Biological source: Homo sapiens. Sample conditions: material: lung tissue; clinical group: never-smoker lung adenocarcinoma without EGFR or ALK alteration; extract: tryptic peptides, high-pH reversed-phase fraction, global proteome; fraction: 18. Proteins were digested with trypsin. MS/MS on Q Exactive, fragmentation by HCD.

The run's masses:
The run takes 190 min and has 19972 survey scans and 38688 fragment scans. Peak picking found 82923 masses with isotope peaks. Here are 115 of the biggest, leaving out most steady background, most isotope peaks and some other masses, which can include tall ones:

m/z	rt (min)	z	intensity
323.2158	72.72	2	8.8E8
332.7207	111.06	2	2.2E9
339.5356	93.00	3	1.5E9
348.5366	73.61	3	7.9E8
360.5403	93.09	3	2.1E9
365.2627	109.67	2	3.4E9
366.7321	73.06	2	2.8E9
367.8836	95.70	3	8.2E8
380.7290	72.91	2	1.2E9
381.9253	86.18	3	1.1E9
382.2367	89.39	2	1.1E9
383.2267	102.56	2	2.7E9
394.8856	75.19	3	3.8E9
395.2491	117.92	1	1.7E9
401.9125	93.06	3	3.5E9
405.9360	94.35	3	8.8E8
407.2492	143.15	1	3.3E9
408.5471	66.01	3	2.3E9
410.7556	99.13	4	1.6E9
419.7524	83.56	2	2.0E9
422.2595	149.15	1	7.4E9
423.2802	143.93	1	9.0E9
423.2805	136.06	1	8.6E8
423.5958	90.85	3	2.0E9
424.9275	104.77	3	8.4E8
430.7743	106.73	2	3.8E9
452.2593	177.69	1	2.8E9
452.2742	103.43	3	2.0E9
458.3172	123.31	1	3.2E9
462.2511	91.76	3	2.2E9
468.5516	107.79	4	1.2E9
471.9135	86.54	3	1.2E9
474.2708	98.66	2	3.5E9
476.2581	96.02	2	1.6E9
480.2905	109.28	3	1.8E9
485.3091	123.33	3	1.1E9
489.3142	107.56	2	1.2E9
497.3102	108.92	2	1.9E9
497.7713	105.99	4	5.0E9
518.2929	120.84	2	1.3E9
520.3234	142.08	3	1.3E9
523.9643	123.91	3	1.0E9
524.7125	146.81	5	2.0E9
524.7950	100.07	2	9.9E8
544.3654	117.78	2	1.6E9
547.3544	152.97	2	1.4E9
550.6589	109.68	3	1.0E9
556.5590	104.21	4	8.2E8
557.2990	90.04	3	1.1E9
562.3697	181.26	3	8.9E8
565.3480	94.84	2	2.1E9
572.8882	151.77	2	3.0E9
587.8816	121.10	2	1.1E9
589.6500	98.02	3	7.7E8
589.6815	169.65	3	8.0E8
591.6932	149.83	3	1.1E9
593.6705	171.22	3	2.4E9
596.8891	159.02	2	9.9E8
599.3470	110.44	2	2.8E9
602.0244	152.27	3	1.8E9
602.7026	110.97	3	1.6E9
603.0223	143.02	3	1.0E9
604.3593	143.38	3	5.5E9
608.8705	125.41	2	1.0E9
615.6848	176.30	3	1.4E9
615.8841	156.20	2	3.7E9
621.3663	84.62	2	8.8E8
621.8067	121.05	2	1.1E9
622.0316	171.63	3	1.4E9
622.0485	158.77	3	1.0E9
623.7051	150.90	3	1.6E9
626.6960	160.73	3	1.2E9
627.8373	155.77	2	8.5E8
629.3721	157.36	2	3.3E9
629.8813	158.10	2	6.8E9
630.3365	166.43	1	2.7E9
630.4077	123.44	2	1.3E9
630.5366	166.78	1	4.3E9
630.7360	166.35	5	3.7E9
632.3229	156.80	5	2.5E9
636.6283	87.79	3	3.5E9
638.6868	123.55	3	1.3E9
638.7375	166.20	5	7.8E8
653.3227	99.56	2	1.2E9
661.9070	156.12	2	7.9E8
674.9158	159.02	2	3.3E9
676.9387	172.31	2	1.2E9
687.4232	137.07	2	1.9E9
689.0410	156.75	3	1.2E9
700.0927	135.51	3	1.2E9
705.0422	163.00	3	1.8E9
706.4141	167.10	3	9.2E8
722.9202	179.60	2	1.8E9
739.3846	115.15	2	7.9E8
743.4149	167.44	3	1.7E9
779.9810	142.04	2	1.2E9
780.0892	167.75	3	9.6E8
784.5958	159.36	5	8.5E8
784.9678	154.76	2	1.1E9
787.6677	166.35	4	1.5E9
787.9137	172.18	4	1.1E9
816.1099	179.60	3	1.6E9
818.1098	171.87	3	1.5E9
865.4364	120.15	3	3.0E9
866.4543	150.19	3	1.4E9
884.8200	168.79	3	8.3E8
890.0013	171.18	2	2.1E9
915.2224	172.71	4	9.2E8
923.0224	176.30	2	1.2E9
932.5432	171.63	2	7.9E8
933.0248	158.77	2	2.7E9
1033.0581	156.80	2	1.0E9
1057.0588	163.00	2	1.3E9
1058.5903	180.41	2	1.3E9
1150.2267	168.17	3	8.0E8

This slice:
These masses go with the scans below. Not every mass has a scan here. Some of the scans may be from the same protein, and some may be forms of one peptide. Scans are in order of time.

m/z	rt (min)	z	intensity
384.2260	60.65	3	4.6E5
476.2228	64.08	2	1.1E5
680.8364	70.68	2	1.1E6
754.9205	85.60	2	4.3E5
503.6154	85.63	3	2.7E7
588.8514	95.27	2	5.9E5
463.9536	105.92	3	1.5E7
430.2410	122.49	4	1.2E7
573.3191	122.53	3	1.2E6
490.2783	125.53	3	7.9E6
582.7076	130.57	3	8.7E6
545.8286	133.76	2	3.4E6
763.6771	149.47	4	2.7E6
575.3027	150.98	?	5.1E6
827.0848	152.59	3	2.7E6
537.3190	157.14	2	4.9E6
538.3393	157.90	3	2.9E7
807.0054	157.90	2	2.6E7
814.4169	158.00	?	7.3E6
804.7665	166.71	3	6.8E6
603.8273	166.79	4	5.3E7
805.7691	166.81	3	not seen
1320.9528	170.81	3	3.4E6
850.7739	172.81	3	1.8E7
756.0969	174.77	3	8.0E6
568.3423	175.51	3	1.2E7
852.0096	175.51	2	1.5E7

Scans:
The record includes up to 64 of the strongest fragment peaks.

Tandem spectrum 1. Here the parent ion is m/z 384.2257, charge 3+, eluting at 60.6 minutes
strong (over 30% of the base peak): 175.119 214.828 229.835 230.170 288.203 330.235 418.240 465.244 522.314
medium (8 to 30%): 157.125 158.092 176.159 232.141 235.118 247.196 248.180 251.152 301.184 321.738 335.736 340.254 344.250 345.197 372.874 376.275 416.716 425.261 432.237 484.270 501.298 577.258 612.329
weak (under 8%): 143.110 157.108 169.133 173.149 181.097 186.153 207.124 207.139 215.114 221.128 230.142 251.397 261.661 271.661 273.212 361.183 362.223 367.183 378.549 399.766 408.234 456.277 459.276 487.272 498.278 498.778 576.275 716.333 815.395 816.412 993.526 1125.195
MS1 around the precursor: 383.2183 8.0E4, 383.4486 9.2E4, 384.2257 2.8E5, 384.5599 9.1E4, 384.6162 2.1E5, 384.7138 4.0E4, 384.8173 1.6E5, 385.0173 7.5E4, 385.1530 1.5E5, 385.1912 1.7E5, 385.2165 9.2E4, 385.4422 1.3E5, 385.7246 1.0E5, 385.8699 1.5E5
Match: [TMT6plex]-DRQPHLR
Estimated probability: 99%
Annotated peaks:
175.119  y1
288.203  y2
425.261  y3
522.314  y4
261.661  y4 2+
345.197  b1
501.298  b2
251.152  b2 2+
432.237  b5 2+
157.108  y1-H2O
158.092  y1-NH3
408.234  y3-NH3
484.270  b2-NH3
612.329  b3-NH3
378.549  prec-NH3 3+
230.170  cleaved tag

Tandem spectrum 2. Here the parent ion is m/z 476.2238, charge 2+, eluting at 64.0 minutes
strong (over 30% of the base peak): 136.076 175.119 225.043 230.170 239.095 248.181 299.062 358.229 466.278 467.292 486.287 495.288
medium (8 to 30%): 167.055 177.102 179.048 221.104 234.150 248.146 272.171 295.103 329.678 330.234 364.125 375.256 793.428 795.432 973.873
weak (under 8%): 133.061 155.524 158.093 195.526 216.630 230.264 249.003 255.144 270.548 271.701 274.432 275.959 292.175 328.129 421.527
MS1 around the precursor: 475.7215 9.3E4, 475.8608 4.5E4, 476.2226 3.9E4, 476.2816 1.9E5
Match: unidentified

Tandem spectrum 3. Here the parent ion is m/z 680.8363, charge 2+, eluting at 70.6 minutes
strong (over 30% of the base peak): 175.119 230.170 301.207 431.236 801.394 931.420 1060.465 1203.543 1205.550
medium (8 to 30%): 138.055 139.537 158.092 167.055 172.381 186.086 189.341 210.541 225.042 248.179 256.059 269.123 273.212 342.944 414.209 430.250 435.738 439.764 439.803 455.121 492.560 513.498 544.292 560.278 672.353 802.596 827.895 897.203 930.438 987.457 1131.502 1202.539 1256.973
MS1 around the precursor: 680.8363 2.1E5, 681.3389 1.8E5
Match: [TMT6plex]-AEGGGAEEGAGAR
Estimated probability: 99%
Annotated peaks:
175.119  y1
431.236  y5
560.278  y6
931.420  y11
1060.465  y12
301.207  b1
430.250  b2
544.292  b4
672.353  b6
801.394  b7
930.438  b8
987.457  b9
158.092  y1-NH3
414.209  y5-NH3
273.212  a1
186.086  int. GGA
230.170  cleaved tag

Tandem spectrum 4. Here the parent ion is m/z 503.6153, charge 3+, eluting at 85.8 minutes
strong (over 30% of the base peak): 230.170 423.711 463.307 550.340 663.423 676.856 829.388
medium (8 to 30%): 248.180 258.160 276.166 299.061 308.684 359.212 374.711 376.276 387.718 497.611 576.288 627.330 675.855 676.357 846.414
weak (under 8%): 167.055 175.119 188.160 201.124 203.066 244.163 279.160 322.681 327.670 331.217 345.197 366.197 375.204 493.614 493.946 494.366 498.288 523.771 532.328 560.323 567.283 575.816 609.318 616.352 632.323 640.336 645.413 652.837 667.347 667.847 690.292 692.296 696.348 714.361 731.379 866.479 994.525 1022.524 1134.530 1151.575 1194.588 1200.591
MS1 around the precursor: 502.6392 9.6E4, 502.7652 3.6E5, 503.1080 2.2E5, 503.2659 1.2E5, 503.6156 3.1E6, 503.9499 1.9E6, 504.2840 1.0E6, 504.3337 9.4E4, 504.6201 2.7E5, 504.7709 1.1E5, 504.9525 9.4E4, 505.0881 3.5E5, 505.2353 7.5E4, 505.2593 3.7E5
Match: [TMT6plex]-ERESDLSSK[TMT6plex]
Estimated probability: 99%
Annotated peaks:
376.276  y1
463.307  y2
550.340  y3
663.423  y4
994.525  y7
575.816  y8 2+
359.212  b1
258.160  b2 2+
322.681  b3 2+
366.197  b4 2+
846.414  b5
423.711  b5 2+
523.771  b7 2+
567.283  b8 2+
532.328  y3-H2O
645.413  y4-H2O
498.288  b2-NH3
627.330  b3-NH3
714.361  b4-NH3
829.388  b5-NH3
331.217  a1
497.611  prec-H2O 3+
201.124  int. LS
203.066  int. SD
230.170  cleaved tag

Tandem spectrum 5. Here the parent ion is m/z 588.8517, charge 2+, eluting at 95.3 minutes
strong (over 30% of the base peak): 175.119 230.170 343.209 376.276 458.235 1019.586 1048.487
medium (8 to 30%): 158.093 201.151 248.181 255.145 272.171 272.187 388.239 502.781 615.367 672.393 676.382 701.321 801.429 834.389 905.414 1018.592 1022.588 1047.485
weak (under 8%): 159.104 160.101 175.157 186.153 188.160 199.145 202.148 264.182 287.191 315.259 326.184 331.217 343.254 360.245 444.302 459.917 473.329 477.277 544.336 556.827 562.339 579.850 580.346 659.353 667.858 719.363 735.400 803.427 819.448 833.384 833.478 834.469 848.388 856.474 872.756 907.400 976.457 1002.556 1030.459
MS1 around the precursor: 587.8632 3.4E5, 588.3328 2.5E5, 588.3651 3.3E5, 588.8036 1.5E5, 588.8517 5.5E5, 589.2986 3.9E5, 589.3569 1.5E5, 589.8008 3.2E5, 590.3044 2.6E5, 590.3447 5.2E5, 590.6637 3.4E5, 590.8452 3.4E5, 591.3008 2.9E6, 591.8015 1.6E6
Match: [TMT6plex]-GTLNGEK[TMT6plex]
Estimated probability: 85%
Could also be: anything else, 15%
Annotated peaks:
376.276  y1
562.339  y3
676.382  y4
287.191  b1
388.239  b2
615.367  b4
672.393  b5
801.429  b6
659.353  y4-NH3
360.245  a2
473.329  a3
579.850  prec-H2O 2+
230.170  cleaved tag
580.346  prec-H2O 2+ 13C

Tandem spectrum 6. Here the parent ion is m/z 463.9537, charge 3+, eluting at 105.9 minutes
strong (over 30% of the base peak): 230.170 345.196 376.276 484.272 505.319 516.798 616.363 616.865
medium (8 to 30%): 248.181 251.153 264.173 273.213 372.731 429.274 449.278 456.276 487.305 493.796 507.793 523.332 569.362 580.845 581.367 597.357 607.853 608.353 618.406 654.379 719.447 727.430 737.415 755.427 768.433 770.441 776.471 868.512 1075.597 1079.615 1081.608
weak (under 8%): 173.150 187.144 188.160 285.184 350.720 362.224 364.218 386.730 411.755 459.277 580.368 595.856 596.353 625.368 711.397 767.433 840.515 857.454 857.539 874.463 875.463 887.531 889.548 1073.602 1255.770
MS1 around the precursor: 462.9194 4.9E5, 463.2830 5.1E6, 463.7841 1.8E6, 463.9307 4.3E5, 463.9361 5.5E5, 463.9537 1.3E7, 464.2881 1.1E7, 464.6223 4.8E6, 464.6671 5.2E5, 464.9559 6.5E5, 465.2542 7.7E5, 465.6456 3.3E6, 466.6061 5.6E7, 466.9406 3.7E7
Match: [TMT6plex]-DRIGTLEK[TMT6plex]
Estimated probability: 99%
Annotated peaks:
376.276  y1
505.319  y2
618.406  y3
719.447  y4
776.471  y5
889.548  y6
523.332  y7 2+
345.196  b1
251.153  b2 2+
386.730  b5 2+
507.793  b7 2+
487.305  y2-H2O
484.272  b2-NH3
597.357  b3-NH3
654.379  b4-NH3
755.427  b5-NH3
868.512  b6-NH3
230.170  cleaved tag

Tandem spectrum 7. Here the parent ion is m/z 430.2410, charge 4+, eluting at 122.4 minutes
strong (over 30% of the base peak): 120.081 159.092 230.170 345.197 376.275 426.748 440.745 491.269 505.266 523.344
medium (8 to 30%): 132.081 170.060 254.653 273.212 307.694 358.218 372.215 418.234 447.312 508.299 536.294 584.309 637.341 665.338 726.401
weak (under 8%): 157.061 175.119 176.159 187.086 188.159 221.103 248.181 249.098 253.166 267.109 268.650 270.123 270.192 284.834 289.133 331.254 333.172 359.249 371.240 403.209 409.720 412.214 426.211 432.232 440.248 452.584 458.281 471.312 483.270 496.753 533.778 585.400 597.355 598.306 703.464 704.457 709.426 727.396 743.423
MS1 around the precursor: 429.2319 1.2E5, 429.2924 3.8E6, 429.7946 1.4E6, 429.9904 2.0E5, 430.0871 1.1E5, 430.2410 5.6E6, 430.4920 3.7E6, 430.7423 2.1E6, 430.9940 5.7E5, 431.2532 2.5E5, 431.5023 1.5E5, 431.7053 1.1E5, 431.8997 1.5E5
Match: [TMT6plex]-DIREHEWFK[TMT6plex]
Estimated probability: 99%
Annotated peaks:
376.275  y1
523.344  y2
709.426  y3
345.197  b1
458.281  b2
307.694  b3 2+
743.423  b4
372.215  b4 2+
440.745  b5 2+
505.266  b6 2+
598.306  b7 2+
359.249  y1-NH3
597.355  b3-NH3
726.401  b4-NH3
432.232  b5-NH3 2+
496.753  b6-NH3 2+
249.098  int. EH-H2O
267.109  int. EH
270.192  int. IR
536.294  int. IREH
120.081  immonium F
159.092  immonium W
230.170  cleaved tag

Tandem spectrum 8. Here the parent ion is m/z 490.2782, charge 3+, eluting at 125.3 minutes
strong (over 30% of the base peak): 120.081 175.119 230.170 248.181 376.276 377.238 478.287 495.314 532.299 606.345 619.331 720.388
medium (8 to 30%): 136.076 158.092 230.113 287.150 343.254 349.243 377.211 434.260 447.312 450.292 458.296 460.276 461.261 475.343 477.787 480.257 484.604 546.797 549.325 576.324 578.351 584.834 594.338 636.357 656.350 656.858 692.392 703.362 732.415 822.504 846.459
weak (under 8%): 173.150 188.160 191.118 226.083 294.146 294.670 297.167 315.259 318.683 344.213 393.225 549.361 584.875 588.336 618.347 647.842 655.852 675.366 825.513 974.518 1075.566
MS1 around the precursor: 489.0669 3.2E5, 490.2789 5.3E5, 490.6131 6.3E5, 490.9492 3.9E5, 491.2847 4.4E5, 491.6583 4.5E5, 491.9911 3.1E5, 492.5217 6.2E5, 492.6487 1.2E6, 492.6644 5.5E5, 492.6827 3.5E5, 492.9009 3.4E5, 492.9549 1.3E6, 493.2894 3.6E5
Match: [TMT6plex]-FTQNLSAFRR
Estimated probability: 98%
Annotated peaks:
175.119  y1
549.325  y4
636.357  y5
318.683  y5 2+
546.797  y9 2+
377.238  b1
478.287  b2
606.345  b3
720.388  b4
158.092  y1-NH3
461.261  y3-NH3
532.299  y4-NH3
618.347  y5-H2O
619.331  y5-NH3
732.415  y6-NH3
846.459  y7-NH3
1075.566  y9-NH3
460.276  b2-H2O
588.336  b3-H2O
703.362  b4-NH3
974.518  b7-NH3
349.243  a1
450.292  a2
578.351  a3
692.392  a4
484.604  prec-NH3 3+
230.113  int. TQ
120.081  immonium F
230.170  cleaved tag

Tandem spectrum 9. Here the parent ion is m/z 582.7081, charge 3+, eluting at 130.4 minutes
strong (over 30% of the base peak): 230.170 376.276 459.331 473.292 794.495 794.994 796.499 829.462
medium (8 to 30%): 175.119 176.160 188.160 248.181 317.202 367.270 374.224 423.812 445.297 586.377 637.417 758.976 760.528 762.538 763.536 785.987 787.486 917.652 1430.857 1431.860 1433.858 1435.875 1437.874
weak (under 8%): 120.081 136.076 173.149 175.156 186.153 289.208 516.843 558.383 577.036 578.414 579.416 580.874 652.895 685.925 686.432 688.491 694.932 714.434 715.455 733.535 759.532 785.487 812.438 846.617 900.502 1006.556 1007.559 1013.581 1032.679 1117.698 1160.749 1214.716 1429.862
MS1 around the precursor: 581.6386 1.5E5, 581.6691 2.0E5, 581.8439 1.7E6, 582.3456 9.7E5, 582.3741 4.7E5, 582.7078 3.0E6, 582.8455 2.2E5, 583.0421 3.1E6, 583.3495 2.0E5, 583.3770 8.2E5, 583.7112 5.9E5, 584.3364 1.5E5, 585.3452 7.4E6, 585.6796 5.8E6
Match: [TMT6plex]-SGVIQDALK[TMT6plex]K[TMT6plex]
Estimated probability: 99%
Annotated peaks:
376.276  y1
733.535  y2
367.270  y2 2+
846.617  y3
423.812  y3 2+
917.652  y4
459.331  y4 2+
1032.679  y5
516.843  y5 2+
1160.749  y6
580.874  y6 2+
637.417  y7 2+
715.455  y9 2+
317.202  b1
374.224  b2
473.292  b3
586.377  b4
714.434  b5
829.462  b6
900.502  b7
1013.581  b8
685.925  b9 2+
812.438  b6-NH3
289.208  a1
445.297  a3
558.383  a4
577.036  prec-NH3 3+
230.170  cleaved tag
686.432  b9 2+ 13C

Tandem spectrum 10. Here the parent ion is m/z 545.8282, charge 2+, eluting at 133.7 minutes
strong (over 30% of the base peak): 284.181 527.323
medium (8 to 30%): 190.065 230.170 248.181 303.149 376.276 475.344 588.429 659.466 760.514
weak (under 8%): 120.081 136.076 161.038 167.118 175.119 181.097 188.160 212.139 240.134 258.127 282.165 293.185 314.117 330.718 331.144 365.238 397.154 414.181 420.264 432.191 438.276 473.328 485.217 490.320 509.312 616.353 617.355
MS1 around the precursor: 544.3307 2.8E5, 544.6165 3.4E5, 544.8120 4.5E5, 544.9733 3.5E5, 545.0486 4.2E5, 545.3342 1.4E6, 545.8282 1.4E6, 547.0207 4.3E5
Match: unassigned

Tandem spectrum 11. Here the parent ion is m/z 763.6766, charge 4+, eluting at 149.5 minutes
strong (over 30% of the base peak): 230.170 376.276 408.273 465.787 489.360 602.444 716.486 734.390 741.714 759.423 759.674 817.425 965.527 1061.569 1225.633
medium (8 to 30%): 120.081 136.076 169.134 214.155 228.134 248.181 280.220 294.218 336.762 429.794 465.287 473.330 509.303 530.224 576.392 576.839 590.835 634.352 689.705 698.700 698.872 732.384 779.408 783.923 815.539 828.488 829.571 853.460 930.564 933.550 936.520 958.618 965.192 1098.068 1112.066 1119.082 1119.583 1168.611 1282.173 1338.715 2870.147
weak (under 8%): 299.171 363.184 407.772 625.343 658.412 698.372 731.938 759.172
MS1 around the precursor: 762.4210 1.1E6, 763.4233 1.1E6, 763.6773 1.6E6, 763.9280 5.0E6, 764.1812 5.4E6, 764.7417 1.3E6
Match: [TMT6plex]-K[TMT6plex]LDDSYSEAVRQNEELNLLK[TMT6plex]
Estimated probability: 99%
Annotated peaks:
376.276  y1
489.360  y2
602.444  y3
716.486  y4
829.571  y5
958.618  y6
828.488  y12 2+
936.520  y14 2+
1061.569  y16 2+
1119.082  y17 2+
294.218  b1 2+
815.539  b3
408.273  b3 2+
930.564  b4
465.787  b4 2+
509.303  b5 2+
590.835  b6 2+
634.352  b7 2+
698.872  b8 2+
734.390  b9 2+
783.923  b10 2+
698.700  b14 3+
1112.066  b15 2+
741.714  b15 3+
1168.611  b16 2+
779.408  b16 3+
1225.633  b17 2+
817.425  b17 3+
1282.173  b18 2+
1338.715  b19 2+
625.343  b7-H2O 2+
853.460  b11-NH3 2+
759.172  prec-H2O 4+
759.423  prec-NH3 4+
228.134  int. LN
136.076  immonium Y
230.170  cleaved tag
759.674  prec-NH3 4+ 13C
1119.583  y17 2+ 13C

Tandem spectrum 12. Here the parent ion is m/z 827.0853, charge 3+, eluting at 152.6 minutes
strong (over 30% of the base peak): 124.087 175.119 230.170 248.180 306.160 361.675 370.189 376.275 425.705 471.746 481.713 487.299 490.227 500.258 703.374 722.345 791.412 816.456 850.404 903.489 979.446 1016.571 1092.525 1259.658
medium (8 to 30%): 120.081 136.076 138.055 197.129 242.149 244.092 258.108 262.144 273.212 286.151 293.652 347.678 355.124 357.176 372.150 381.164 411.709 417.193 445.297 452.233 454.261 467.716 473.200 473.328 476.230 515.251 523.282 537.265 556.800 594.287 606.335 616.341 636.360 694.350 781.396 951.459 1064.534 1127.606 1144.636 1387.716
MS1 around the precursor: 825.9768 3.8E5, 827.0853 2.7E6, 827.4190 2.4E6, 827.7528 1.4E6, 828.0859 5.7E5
Match: [TMT6plex]-C[Trioxidation]RGQQEIQDQLSLSEALQR
Estimated probability: 90%
Annotated peaks:
175.119  y1
487.299  y4
616.341  y5
703.374  y6
816.456  y7
903.489  y8
1016.571  y9
1144.636  y10
1259.658  y11
1387.716  y12
381.164  b1
537.265  b2
594.287  b3
722.345  b4
361.675  b4 2+
850.404  b5
425.705  b5 2+
979.446  b6
490.227  b6 2+
1092.525  b7
286.151  y2-NH3
1127.606  y10-NH3
417.193  b5-NH3 2+
481.713  b6-NH3 2+
694.350  a4
1064.534  a7
242.149  int. IQ
244.092  int. QD
258.108  int. QE
357.176  int. IQD
372.150  int. QDQ
230.170  cleaved tag

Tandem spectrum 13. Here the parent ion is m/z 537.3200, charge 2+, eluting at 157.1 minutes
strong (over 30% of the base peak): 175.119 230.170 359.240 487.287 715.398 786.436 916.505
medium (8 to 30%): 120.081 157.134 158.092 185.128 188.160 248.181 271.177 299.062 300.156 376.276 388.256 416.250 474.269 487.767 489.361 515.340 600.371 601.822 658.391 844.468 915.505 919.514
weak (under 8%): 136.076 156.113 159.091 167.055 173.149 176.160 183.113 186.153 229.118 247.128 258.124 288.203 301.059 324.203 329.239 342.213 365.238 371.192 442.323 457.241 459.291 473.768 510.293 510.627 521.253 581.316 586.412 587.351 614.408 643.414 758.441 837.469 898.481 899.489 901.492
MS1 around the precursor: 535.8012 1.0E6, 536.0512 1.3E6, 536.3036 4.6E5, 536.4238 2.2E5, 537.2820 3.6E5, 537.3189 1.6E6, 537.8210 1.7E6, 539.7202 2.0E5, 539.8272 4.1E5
Match: [TMT6plex]-WALDALR
Estimated probability: 99%
Annotated peaks:
175.119  y1
288.203  y2
359.240  y3
474.269  y4
587.351  y5
658.391  y6
416.250  b1
487.287  b2
600.371  b3
715.398  b4
786.436  b5
158.092  y1-NH3
271.177  y2-NH3
342.213  y3-NH3
457.241  y4-NH3
388.256  a1
459.291  a2
758.441  a5
157.134  int. AL-CO
185.128  int. AL
229.118  int. LD
300.156  int. ALD
371.192  int. ALDA
159.091  immonium W
230.170  cleaved tag

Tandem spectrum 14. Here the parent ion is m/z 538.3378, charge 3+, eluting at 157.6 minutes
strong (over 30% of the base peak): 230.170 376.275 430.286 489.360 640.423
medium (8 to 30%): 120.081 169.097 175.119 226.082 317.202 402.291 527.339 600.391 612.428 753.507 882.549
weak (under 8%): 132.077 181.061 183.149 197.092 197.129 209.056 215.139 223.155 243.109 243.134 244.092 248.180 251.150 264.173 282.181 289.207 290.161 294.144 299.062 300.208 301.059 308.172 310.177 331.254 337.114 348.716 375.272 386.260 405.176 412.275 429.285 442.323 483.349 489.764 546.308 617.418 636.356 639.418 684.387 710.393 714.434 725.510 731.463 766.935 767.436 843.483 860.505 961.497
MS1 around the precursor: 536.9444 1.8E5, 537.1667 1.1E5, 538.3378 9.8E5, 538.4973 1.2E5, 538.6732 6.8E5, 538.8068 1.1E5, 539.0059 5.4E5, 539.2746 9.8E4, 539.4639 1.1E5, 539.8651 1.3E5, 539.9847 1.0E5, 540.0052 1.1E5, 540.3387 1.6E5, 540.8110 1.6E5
Match: [TMT6plex]-SLPLLENQIK[TMT6plex]
Estimated probability: 99%
Annotated peaks:
376.275  y1
489.360  y2
617.418  y3
731.463  y4
860.505  y5
317.202  b1
430.286  b2
527.339  b3
640.423  b4
753.507  b5
882.549  b6
600.391  y3-NH3
714.434  y4-NH3
843.483  y5-NH3
412.275  b2-H2O
289.207  a1
402.291  a2
612.428  a4
725.510  a5
215.139  int. LE-CO
226.082  int. EN-H2O
243.109  int. NQ
243.134  int. LE
244.092  int. EN
230.170  cleaved tag

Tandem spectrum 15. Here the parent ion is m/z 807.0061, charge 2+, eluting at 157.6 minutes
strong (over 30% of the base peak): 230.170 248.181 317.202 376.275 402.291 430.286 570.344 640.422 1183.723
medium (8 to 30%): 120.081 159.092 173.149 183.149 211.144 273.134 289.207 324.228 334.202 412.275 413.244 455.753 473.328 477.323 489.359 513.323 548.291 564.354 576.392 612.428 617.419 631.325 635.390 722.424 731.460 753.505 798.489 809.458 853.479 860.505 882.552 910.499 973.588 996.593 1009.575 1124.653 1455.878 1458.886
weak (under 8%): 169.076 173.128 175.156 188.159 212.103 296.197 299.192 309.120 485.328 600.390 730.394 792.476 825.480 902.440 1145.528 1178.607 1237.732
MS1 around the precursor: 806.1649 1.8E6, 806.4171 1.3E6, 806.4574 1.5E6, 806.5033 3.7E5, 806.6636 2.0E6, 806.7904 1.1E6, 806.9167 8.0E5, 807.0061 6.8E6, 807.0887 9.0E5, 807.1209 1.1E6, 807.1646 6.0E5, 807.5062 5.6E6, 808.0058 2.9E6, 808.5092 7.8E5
The same neutral mass as scan 14, at another charge and at about the same time. The peaks in common include that scan's b4, b5, b6, y1, y2, y3, y4 and y5.
Match: [TMT6plex]-SLPLLENQIK[TMT6plex]
Estimated probability: 99%
Annotated peaks:
376.275  y1
489.359  y2
617.419  y3
731.460  y4
860.505  y5
973.588  y6
1183.723  y8
317.202  b1
430.286  b2
640.422  b4
753.505  b5
882.552  b6
996.593  b7
1124.653  b8
1237.732  b9
600.390  y3-NH3
412.275  b2-H2O
289.207  a1
402.291  a2
612.428  a4
798.489  prec-NH3 2+
183.149  int. LP-CO
211.144  int. LP
324.228  int. LPL
230.170  cleaved tag

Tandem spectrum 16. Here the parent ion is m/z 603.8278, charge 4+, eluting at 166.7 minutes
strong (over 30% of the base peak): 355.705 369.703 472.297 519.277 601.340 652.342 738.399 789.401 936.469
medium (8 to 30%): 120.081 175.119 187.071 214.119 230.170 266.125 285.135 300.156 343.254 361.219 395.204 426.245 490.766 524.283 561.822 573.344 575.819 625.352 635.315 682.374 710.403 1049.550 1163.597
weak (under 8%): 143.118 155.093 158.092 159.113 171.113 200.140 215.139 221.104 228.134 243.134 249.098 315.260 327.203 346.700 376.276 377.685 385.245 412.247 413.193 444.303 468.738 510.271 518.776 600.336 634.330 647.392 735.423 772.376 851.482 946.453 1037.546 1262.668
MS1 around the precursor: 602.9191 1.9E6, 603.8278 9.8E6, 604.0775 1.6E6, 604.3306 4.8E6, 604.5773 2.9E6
Match: [TMT6plex]-LEEHLEGIVNIFHQYSVR
Estimated probability: 99%
Annotated peaks:
175.119  y1
361.219  y3
524.283  y4
652.342  y5
789.401  y6
395.204  y6 2+
936.469  y7
468.738  y7 2+
1049.550  y8
1163.597  y9
1262.668  y10
343.254  b1
472.297  b2
601.340  b3
738.399  b4
369.703  b4 2+
851.482  b5
426.245  b5 2+
490.766  b6 2+
1037.546  b7
519.277  b7 2+
575.819  b8 2+
625.352  b9 2+
682.374  b10 2+
158.092  y1-NH3
634.330  y5-H2O
635.315  y5-NH3
772.376  y6-NH3
510.271  b7-H2O 2+
315.260  a1
444.303  a2
573.344  a3
710.403  a4
143.118  int. GI-CO
171.113  int. GI
187.071  int. EG
200.140  int. NI-CO
214.119  int. VN
215.139  int. LE-CO
228.134  int. NI
243.134  int. LE
266.125  int. HQ
285.135  int. FH
300.156  int. LEG
327.203  int. IVN
413.193  int. FHQ
120.081  immonium F
230.170  cleaved tag

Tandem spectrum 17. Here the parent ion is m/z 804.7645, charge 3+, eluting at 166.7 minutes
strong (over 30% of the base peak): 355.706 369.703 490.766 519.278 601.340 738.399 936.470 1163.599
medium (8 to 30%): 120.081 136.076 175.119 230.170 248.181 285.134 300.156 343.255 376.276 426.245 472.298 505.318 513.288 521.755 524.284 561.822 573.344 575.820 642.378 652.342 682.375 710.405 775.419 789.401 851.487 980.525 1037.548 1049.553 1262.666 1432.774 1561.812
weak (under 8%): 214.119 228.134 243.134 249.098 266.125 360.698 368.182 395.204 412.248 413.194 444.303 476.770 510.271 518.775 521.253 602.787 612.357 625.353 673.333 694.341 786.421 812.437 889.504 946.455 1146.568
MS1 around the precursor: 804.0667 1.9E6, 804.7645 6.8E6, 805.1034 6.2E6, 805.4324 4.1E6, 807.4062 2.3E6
The same neutral mass as scan 16, at another charge and at about the same time. The peaks in common include scan 16's y4, y5, y6, y6 2+, y7, y8, y9 and y10.
Match: [TMT6plex]-LEEHLEGIVNIFHQYSVR
Estimated probability: 99%
Annotated peaks:
175.119  y1
524.284  y4
652.342  y5
789.401  y6
395.204  y6 2+
936.470  y7
1049.553  y8
1163.599  y9
1262.666  y10
1432.774  y12
1561.812  y13
343.255  b1
472.298  b2
601.340  b3
738.399  b4
369.703  b4 2+
851.487  b5
426.245  b5 2+
980.525  b6
490.766  b6 2+
1037.548  b7
519.278  b7 2+
575.820  b8 2+
625.353  b9 2+
682.375  b10 2+
1146.568  y9-NH3
360.698  b4-H2O 2+
510.271  b7-H2O 2+
444.303  a2
573.344  a3
710.405  a4
214.119  int. VN
228.134  int. NI
243.134  int. LE
266.125  int. HQ
285.134  int. FH
300.156  int. LEG
413.194  int. FHQ
120.081  immonium F
136.076  immonium Y
230.170  cleaved tag

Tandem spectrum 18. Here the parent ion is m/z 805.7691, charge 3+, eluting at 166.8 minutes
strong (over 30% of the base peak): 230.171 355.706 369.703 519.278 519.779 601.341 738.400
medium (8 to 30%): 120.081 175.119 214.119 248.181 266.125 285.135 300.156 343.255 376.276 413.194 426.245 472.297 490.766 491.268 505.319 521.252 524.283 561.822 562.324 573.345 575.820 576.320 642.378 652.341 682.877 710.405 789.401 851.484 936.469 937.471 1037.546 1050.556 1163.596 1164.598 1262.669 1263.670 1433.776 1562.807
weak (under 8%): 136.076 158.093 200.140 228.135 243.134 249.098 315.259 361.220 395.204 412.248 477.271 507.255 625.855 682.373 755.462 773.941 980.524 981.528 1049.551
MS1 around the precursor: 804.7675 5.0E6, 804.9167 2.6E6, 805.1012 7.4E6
Match: [TMT6plex]-LEEHLEGIVNIFHQYSVR isolated at M+3
Estimated probability: 98%
Annotated peaks:
175.119  y1
361.220  y3
524.283  y4
652.341  y5
789.401  y6
395.204  y6 2+
936.469  y7
1049.551  y8
1163.596  y9
1262.669  y10
343.255  b1
472.297  b2
601.341  b3
738.400  b4
369.703  b4 2+
851.484  b5
426.245  b5 2+
980.524  b6
490.766  b6 2+
1037.546  b7
519.278  b7 2+
575.820  b8 2+
682.373  b10 2+
158.093  y1-NH3
507.255  y4-NH3
315.259  a1
573.345  a3
710.405  a4
200.140  int. NI-CO
214.119  int. VN
228.135  int. NI
243.134  int. LE
266.125  int. HQ
285.135  int. FH
300.156  int. LEG
413.194  int. FHQ
120.081  immonium F
136.076  immonium Y
230.171  cleaved tag
491.268  b6 2+ 13C
519.779  b7 2+ 13C
576.320  b8 2+ 13C
682.877  b10 2+ 13C
937.471  y7 13C
981.528  b6 13C
1050.556  y8 13C
1164.598  y9 13C
1263.670  y10 13C

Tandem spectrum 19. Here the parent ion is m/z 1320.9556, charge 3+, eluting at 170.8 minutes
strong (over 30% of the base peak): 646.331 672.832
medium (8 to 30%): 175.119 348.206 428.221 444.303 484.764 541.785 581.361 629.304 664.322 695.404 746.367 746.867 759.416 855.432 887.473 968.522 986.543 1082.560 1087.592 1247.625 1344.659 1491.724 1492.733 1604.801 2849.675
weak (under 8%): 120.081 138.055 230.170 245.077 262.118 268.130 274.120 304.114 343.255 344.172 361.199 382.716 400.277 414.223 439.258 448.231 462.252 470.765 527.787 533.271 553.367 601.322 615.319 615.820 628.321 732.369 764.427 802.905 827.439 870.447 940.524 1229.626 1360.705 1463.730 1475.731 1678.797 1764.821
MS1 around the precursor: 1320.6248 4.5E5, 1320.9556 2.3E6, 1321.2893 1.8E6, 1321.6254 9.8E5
Match: [TMT6plex]-LTHNC[Carbamidomethyl]LNFDFIGTSTDESSDDLC[Carbamidomethyl]TVQIPTSWR isolated at M+2
Estimated probability: 99%
Annotated peaks:
175.119  y1
361.199  y2
448.231  y3
646.331  y5
759.416  y6
887.473  y7
986.543  y8
1087.592  y9
1247.625  y10
1360.705  y11
1475.731  y12
1764.821  y15
343.255  b1
444.303  b2
581.361  b3
695.404  b4
348.206  b4 2+
855.432  b5
428.221  b5 2+
968.522  b6
484.764  b6 2+
1082.560  b7
541.785  b7 2+
1229.626  b8
615.319  b8 2+
1344.659  b9
672.832  b9 2+
1491.724  b10
746.367  b10 2+
1604.801  b11
802.905  b11 2+
344.172  y2-NH3
628.321  y5-H2O
629.304  y5-NH3
870.447  y7-NH3
533.271  b7-NH3 2+
664.322  b9-NH3 2+
553.367  a3
827.439  a5
940.524  a6
1463.730  a10
245.077  int. DE
262.118  int. NF
274.120  int. C[Carbamidomethyl]L
304.114  int. STD
120.081  immonium F
230.170  cleaved tag
615.820  b8 2+ 13C
746.867  b10 2+ 13C
1492.733  b10 13C

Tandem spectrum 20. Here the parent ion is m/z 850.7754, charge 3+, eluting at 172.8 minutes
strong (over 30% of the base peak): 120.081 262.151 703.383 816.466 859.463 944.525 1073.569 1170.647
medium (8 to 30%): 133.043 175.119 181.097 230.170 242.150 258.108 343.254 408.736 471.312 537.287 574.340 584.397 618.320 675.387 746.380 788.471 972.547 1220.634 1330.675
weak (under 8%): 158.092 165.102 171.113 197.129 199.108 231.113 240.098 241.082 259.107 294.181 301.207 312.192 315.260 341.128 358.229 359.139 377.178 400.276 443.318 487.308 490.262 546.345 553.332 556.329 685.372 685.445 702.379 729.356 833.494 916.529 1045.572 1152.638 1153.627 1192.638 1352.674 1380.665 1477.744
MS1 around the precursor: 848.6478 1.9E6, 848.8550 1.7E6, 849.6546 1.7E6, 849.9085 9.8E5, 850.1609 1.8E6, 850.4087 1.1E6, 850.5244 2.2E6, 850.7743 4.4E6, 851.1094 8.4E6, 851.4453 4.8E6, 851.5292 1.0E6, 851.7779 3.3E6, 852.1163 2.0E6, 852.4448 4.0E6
Match: [TMT6plex]-IGSSELQEFC[Carbamidomethyl]PTILQQLDSR
Estimated probability: 99%
Annotated peaks:
175.119  y1
262.151  y2
377.178  y3
490.262  y4
618.320  y5
746.380  y6
859.463  y7
972.547  y8
1170.647  y10
1330.675  y11
343.254  b1
400.276  b2
487.308  b3
574.340  b4
703.383  b5
816.466  b6
944.525  b7
1073.569  b8
1220.634  b9
1380.665  b10
158.092  y1-NH3
729.356  y6-NH3
1152.638  y10-H2O
1153.627  y10-NH3
556.329  b4-H2O
685.372  b5-H2O
315.260  a1
546.345  a4
675.387  a5
788.471  a6
916.529  a7
1045.572  a8
1192.638  a9
1352.674  a10
171.113  int. PT-CO
181.097  int. PT-H2O
199.108  int. PT
240.098  int. QE-H2O
242.150  int. LQ
258.108  int. QE
294.181  int. PTI-H2O
312.192  int. PTI
341.128  int. C[Carbamidomethyl]PT-H2O
359.139  int. C[Carbamidomethyl]PT
553.332  int. PTILQ
120.081  immonium F
133.043  immonium C(cam)
230.170  cleaved tag

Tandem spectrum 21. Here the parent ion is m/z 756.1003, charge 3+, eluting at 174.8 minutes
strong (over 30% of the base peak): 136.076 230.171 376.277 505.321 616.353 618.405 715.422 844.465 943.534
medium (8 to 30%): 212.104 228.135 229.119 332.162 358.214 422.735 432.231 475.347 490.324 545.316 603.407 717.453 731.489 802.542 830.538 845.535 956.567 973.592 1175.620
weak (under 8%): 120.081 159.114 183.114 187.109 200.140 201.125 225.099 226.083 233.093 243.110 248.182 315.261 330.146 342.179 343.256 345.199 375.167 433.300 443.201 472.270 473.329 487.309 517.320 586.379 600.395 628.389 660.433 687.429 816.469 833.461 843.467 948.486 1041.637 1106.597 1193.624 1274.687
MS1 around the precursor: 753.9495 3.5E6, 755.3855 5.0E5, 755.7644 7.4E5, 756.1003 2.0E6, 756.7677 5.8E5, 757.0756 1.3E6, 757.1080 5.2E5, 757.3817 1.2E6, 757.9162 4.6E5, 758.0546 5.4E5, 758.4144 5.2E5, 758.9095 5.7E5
Match: [TMT6plex]-DSIAVEVYSVQNILEK[TMT6plex] isolated at M+1
Estimated probability: 99%
Annotated peaks:
376.277  y1
505.321  y2
618.405  y3
731.489  y4
845.535  y5
973.592  y6
345.199  b1
432.231  b2
545.316  b3
616.353  b4
715.422  b5
844.465  b6
943.534  b7
1106.597  b8
1193.624  b9
487.309  y2-H2O
600.395  y3-H2O
956.567  y6-NH3
816.469  y12-H2O 2+
1175.620  b9-H2O
1274.687  b10-H2O
517.320  a3
687.429  a5
159.114  int. SV-CO
183.114  int. SI-H2O
187.109  int. SV
200.140  int. VQ-CO
201.125  int. SI
228.135  int. VQ
229.119  int. VE
243.110  int. QN
342.179  int. VQN
136.076  immonium Y
230.171  cleaved tag

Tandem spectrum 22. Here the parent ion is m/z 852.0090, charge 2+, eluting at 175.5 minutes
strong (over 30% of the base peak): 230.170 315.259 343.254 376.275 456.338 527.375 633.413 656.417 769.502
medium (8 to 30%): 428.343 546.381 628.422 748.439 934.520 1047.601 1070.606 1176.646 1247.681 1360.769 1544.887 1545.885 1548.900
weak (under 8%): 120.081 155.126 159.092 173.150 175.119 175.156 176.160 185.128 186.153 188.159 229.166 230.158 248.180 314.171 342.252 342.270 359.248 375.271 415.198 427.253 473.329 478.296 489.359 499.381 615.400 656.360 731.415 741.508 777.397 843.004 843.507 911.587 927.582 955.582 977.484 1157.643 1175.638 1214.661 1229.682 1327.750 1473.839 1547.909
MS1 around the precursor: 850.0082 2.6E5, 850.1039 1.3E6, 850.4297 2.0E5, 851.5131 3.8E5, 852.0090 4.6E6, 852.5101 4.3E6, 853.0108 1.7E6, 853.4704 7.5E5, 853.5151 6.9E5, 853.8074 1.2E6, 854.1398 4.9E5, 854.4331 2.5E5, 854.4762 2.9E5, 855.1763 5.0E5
Match: [TMT6plex]-LIAELWDSGIK[TMT6plex]
Estimated probability: 99%
Annotated peaks:
376.275  y1
489.359  y2
546.381  y3
633.413  y4
748.439  y5
934.520  y6
1047.601  y7
1176.646  y8
1247.681  y9
1360.769  y10
343.254  b1
456.338  b2
527.375  b3
656.417  b4
769.502  b5
955.582  b6
1070.606  b7
1157.643  b8
1214.661  b9
1327.750  b10
359.248  y1-NH3
615.400  y4-H2O
731.415  y5-NH3
1229.682  y9-H2O
315.259  a1
428.343  a2
499.381  a3
628.422  a4
741.508  a5
927.582  a6
843.004  prec-H2O 2+
185.128  int. IA
314.171  int. IAE
415.198  int. LWD
427.253  int. IAEL
159.092  immonium W
230.170  cleaved tag

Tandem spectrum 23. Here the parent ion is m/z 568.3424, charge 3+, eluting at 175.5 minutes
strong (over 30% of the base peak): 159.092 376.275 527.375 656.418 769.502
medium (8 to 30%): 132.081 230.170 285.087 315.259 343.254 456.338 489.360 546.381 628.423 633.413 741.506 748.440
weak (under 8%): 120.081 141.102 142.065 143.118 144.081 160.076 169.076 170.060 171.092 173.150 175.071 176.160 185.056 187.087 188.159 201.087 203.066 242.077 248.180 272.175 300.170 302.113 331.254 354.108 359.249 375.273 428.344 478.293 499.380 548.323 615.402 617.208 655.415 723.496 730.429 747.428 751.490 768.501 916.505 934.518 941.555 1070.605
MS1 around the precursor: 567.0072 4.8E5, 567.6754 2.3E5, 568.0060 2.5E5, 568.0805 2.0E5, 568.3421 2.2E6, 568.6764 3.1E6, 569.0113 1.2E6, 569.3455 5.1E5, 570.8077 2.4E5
The same neutral mass as scan 22, in a different charge state and at about the same time. Recurring here: scan 22's b5, b7, y1, y2, y3, y4, y5 and y6.
Match: [TMT6plex]-LIAELWDSGIK[TMT6plex]
Estimated probability: 99%
Annotated peaks:
376.275  y1
489.360  y2
546.381  y3
633.413  y4
748.440  y5
934.518  y6
343.254  b1
456.338  b2
527.375  b3
656.418  b4
769.502  b5
1070.605  b7
359.249  y1-NH3
615.402  y4-H2O
730.429  y5-H2O
916.505  y6-H2O
751.490  b5-H2O
315.259  a1
428.344  a2
499.380  a3
628.423  a4
741.506  a5
175.071  int. DS-CO
185.056  int. DS-H2O
201.087  int. AE
203.066  int. DS
272.175  int. LW-CO
300.170  int. LW
302.113  int. WD
159.092  immonium W
230.170  cleaved tag

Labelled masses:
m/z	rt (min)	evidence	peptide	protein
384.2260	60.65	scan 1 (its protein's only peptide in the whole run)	[TMT6plex]-DRQPHLR	AFAP1L1 (rests on one peptide)
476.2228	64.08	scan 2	unknown	-
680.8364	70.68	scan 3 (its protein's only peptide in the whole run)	[TMT6plex]-AEGGGAEEGAGAR	CPSF1 (rests on one peptide)
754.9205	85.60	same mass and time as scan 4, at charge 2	[TMT6plex]-ERESDLSSK[TMT6plex]	KTN1
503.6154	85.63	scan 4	[TMT6plex]-ERESDLSSK[TMT6plex]	KTN1
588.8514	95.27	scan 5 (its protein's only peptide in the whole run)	[TMT6plex]-GTLNGEK[TMT6plex]	USP30 (rests on one peptide)
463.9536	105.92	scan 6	[TMT6plex]-DRIGTLEK[TMT6plex]	KTN1
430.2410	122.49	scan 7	[TMT6plex]-DIREHEWFK[TMT6plex]	PRKAA1 (or a close relative)
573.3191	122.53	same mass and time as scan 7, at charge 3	[TMT6plex]-DIREHEWFK[TMT6plex]	PRKAA1 (or a close relative)
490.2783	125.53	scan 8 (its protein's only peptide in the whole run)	[TMT6plex]-FTQNLSAFRR	XPO7 (rests on one peptide)
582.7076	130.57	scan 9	[TMT6plex]-SGVIQDALK[TMT6plex]K[TMT6plex]	KTN1
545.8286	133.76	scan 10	unknown	-
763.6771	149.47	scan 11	[TMT6plex]-K[TMT6plex]LDDSYSEAVRQNEELNLLK[TMT6plex]	KTN1
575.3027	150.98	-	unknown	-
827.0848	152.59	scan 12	[TMT6plex]-C[Trioxidation]RGQQEIQDQLSLSEALQR	MX1
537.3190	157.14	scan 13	[TMT6plex]-WALDALR	ARHGEF12
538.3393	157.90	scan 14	[TMT6plex]-SLPLLENQIK[TMT6plex]	MX1
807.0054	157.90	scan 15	[TMT6plex]-SLPLLENQIK[TMT6plex]	MX1
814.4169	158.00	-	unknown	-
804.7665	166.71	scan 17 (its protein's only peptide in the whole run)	[TMT6plex]-LEEHLEGIVNIFHQYSVR	S100A12 (rests on one peptide)
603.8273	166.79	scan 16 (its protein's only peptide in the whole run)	[TMT6plex]-LEEHLEGIVNIFHQYSVR	S100A12 (rests on one peptide)
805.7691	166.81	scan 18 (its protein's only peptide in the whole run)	[TMT6plex]-LEEHLEGIVNIFHQYSVR isolated at M+3	S100A12 (rests on one peptide)
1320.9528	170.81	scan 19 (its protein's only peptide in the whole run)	[TMT6plex]-LTHNC[Carbamidomethyl]LNFDFIGTSTDESSDDLC[Carbamidomethyl]TVQIPTSWR isolated at M+2	XPO7 (rests on one peptide)
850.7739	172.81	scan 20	[TMT6plex]-IGSSELQEFC[Carbamidomethyl]PTILQQLDSR	SLC39A14
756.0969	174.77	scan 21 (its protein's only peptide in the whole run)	[TMT6plex]-DSIAVEVYSVQNILEK[TMT6plex] isolated at M+1	ZNFX1 (rests on one peptide)
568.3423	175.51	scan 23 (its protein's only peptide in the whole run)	[TMT6plex]-LIAELWDSGIK[TMT6plex]	HARS2 (rests on one peptide)
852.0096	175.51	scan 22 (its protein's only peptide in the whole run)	[TMT6plex]-LIAELWDSGIK[TMT6plex]	HARS2 (rests on one peptide)

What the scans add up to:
- Scans 4, 6, 9 and 11: 4 peptides of Kinectin (KTN1, Q86UP2). These scans cover residues 312-321, 378-385, 951-959 and 1240-1259 of its 1357 residues.
- Scans 8 and 19: 2 peptides of Exportin-7 (XPO7, Q9UIA9). These scans cover residues 222-253 and 1058-1067 of its 1087 residues.
- Scans 12, 14 and 15: 2 peptides of Interferon-induced GTP-binding protein Mx1 (MX1, P20591). These scans cover residues 280-298 and 338-347 of its 662 residues.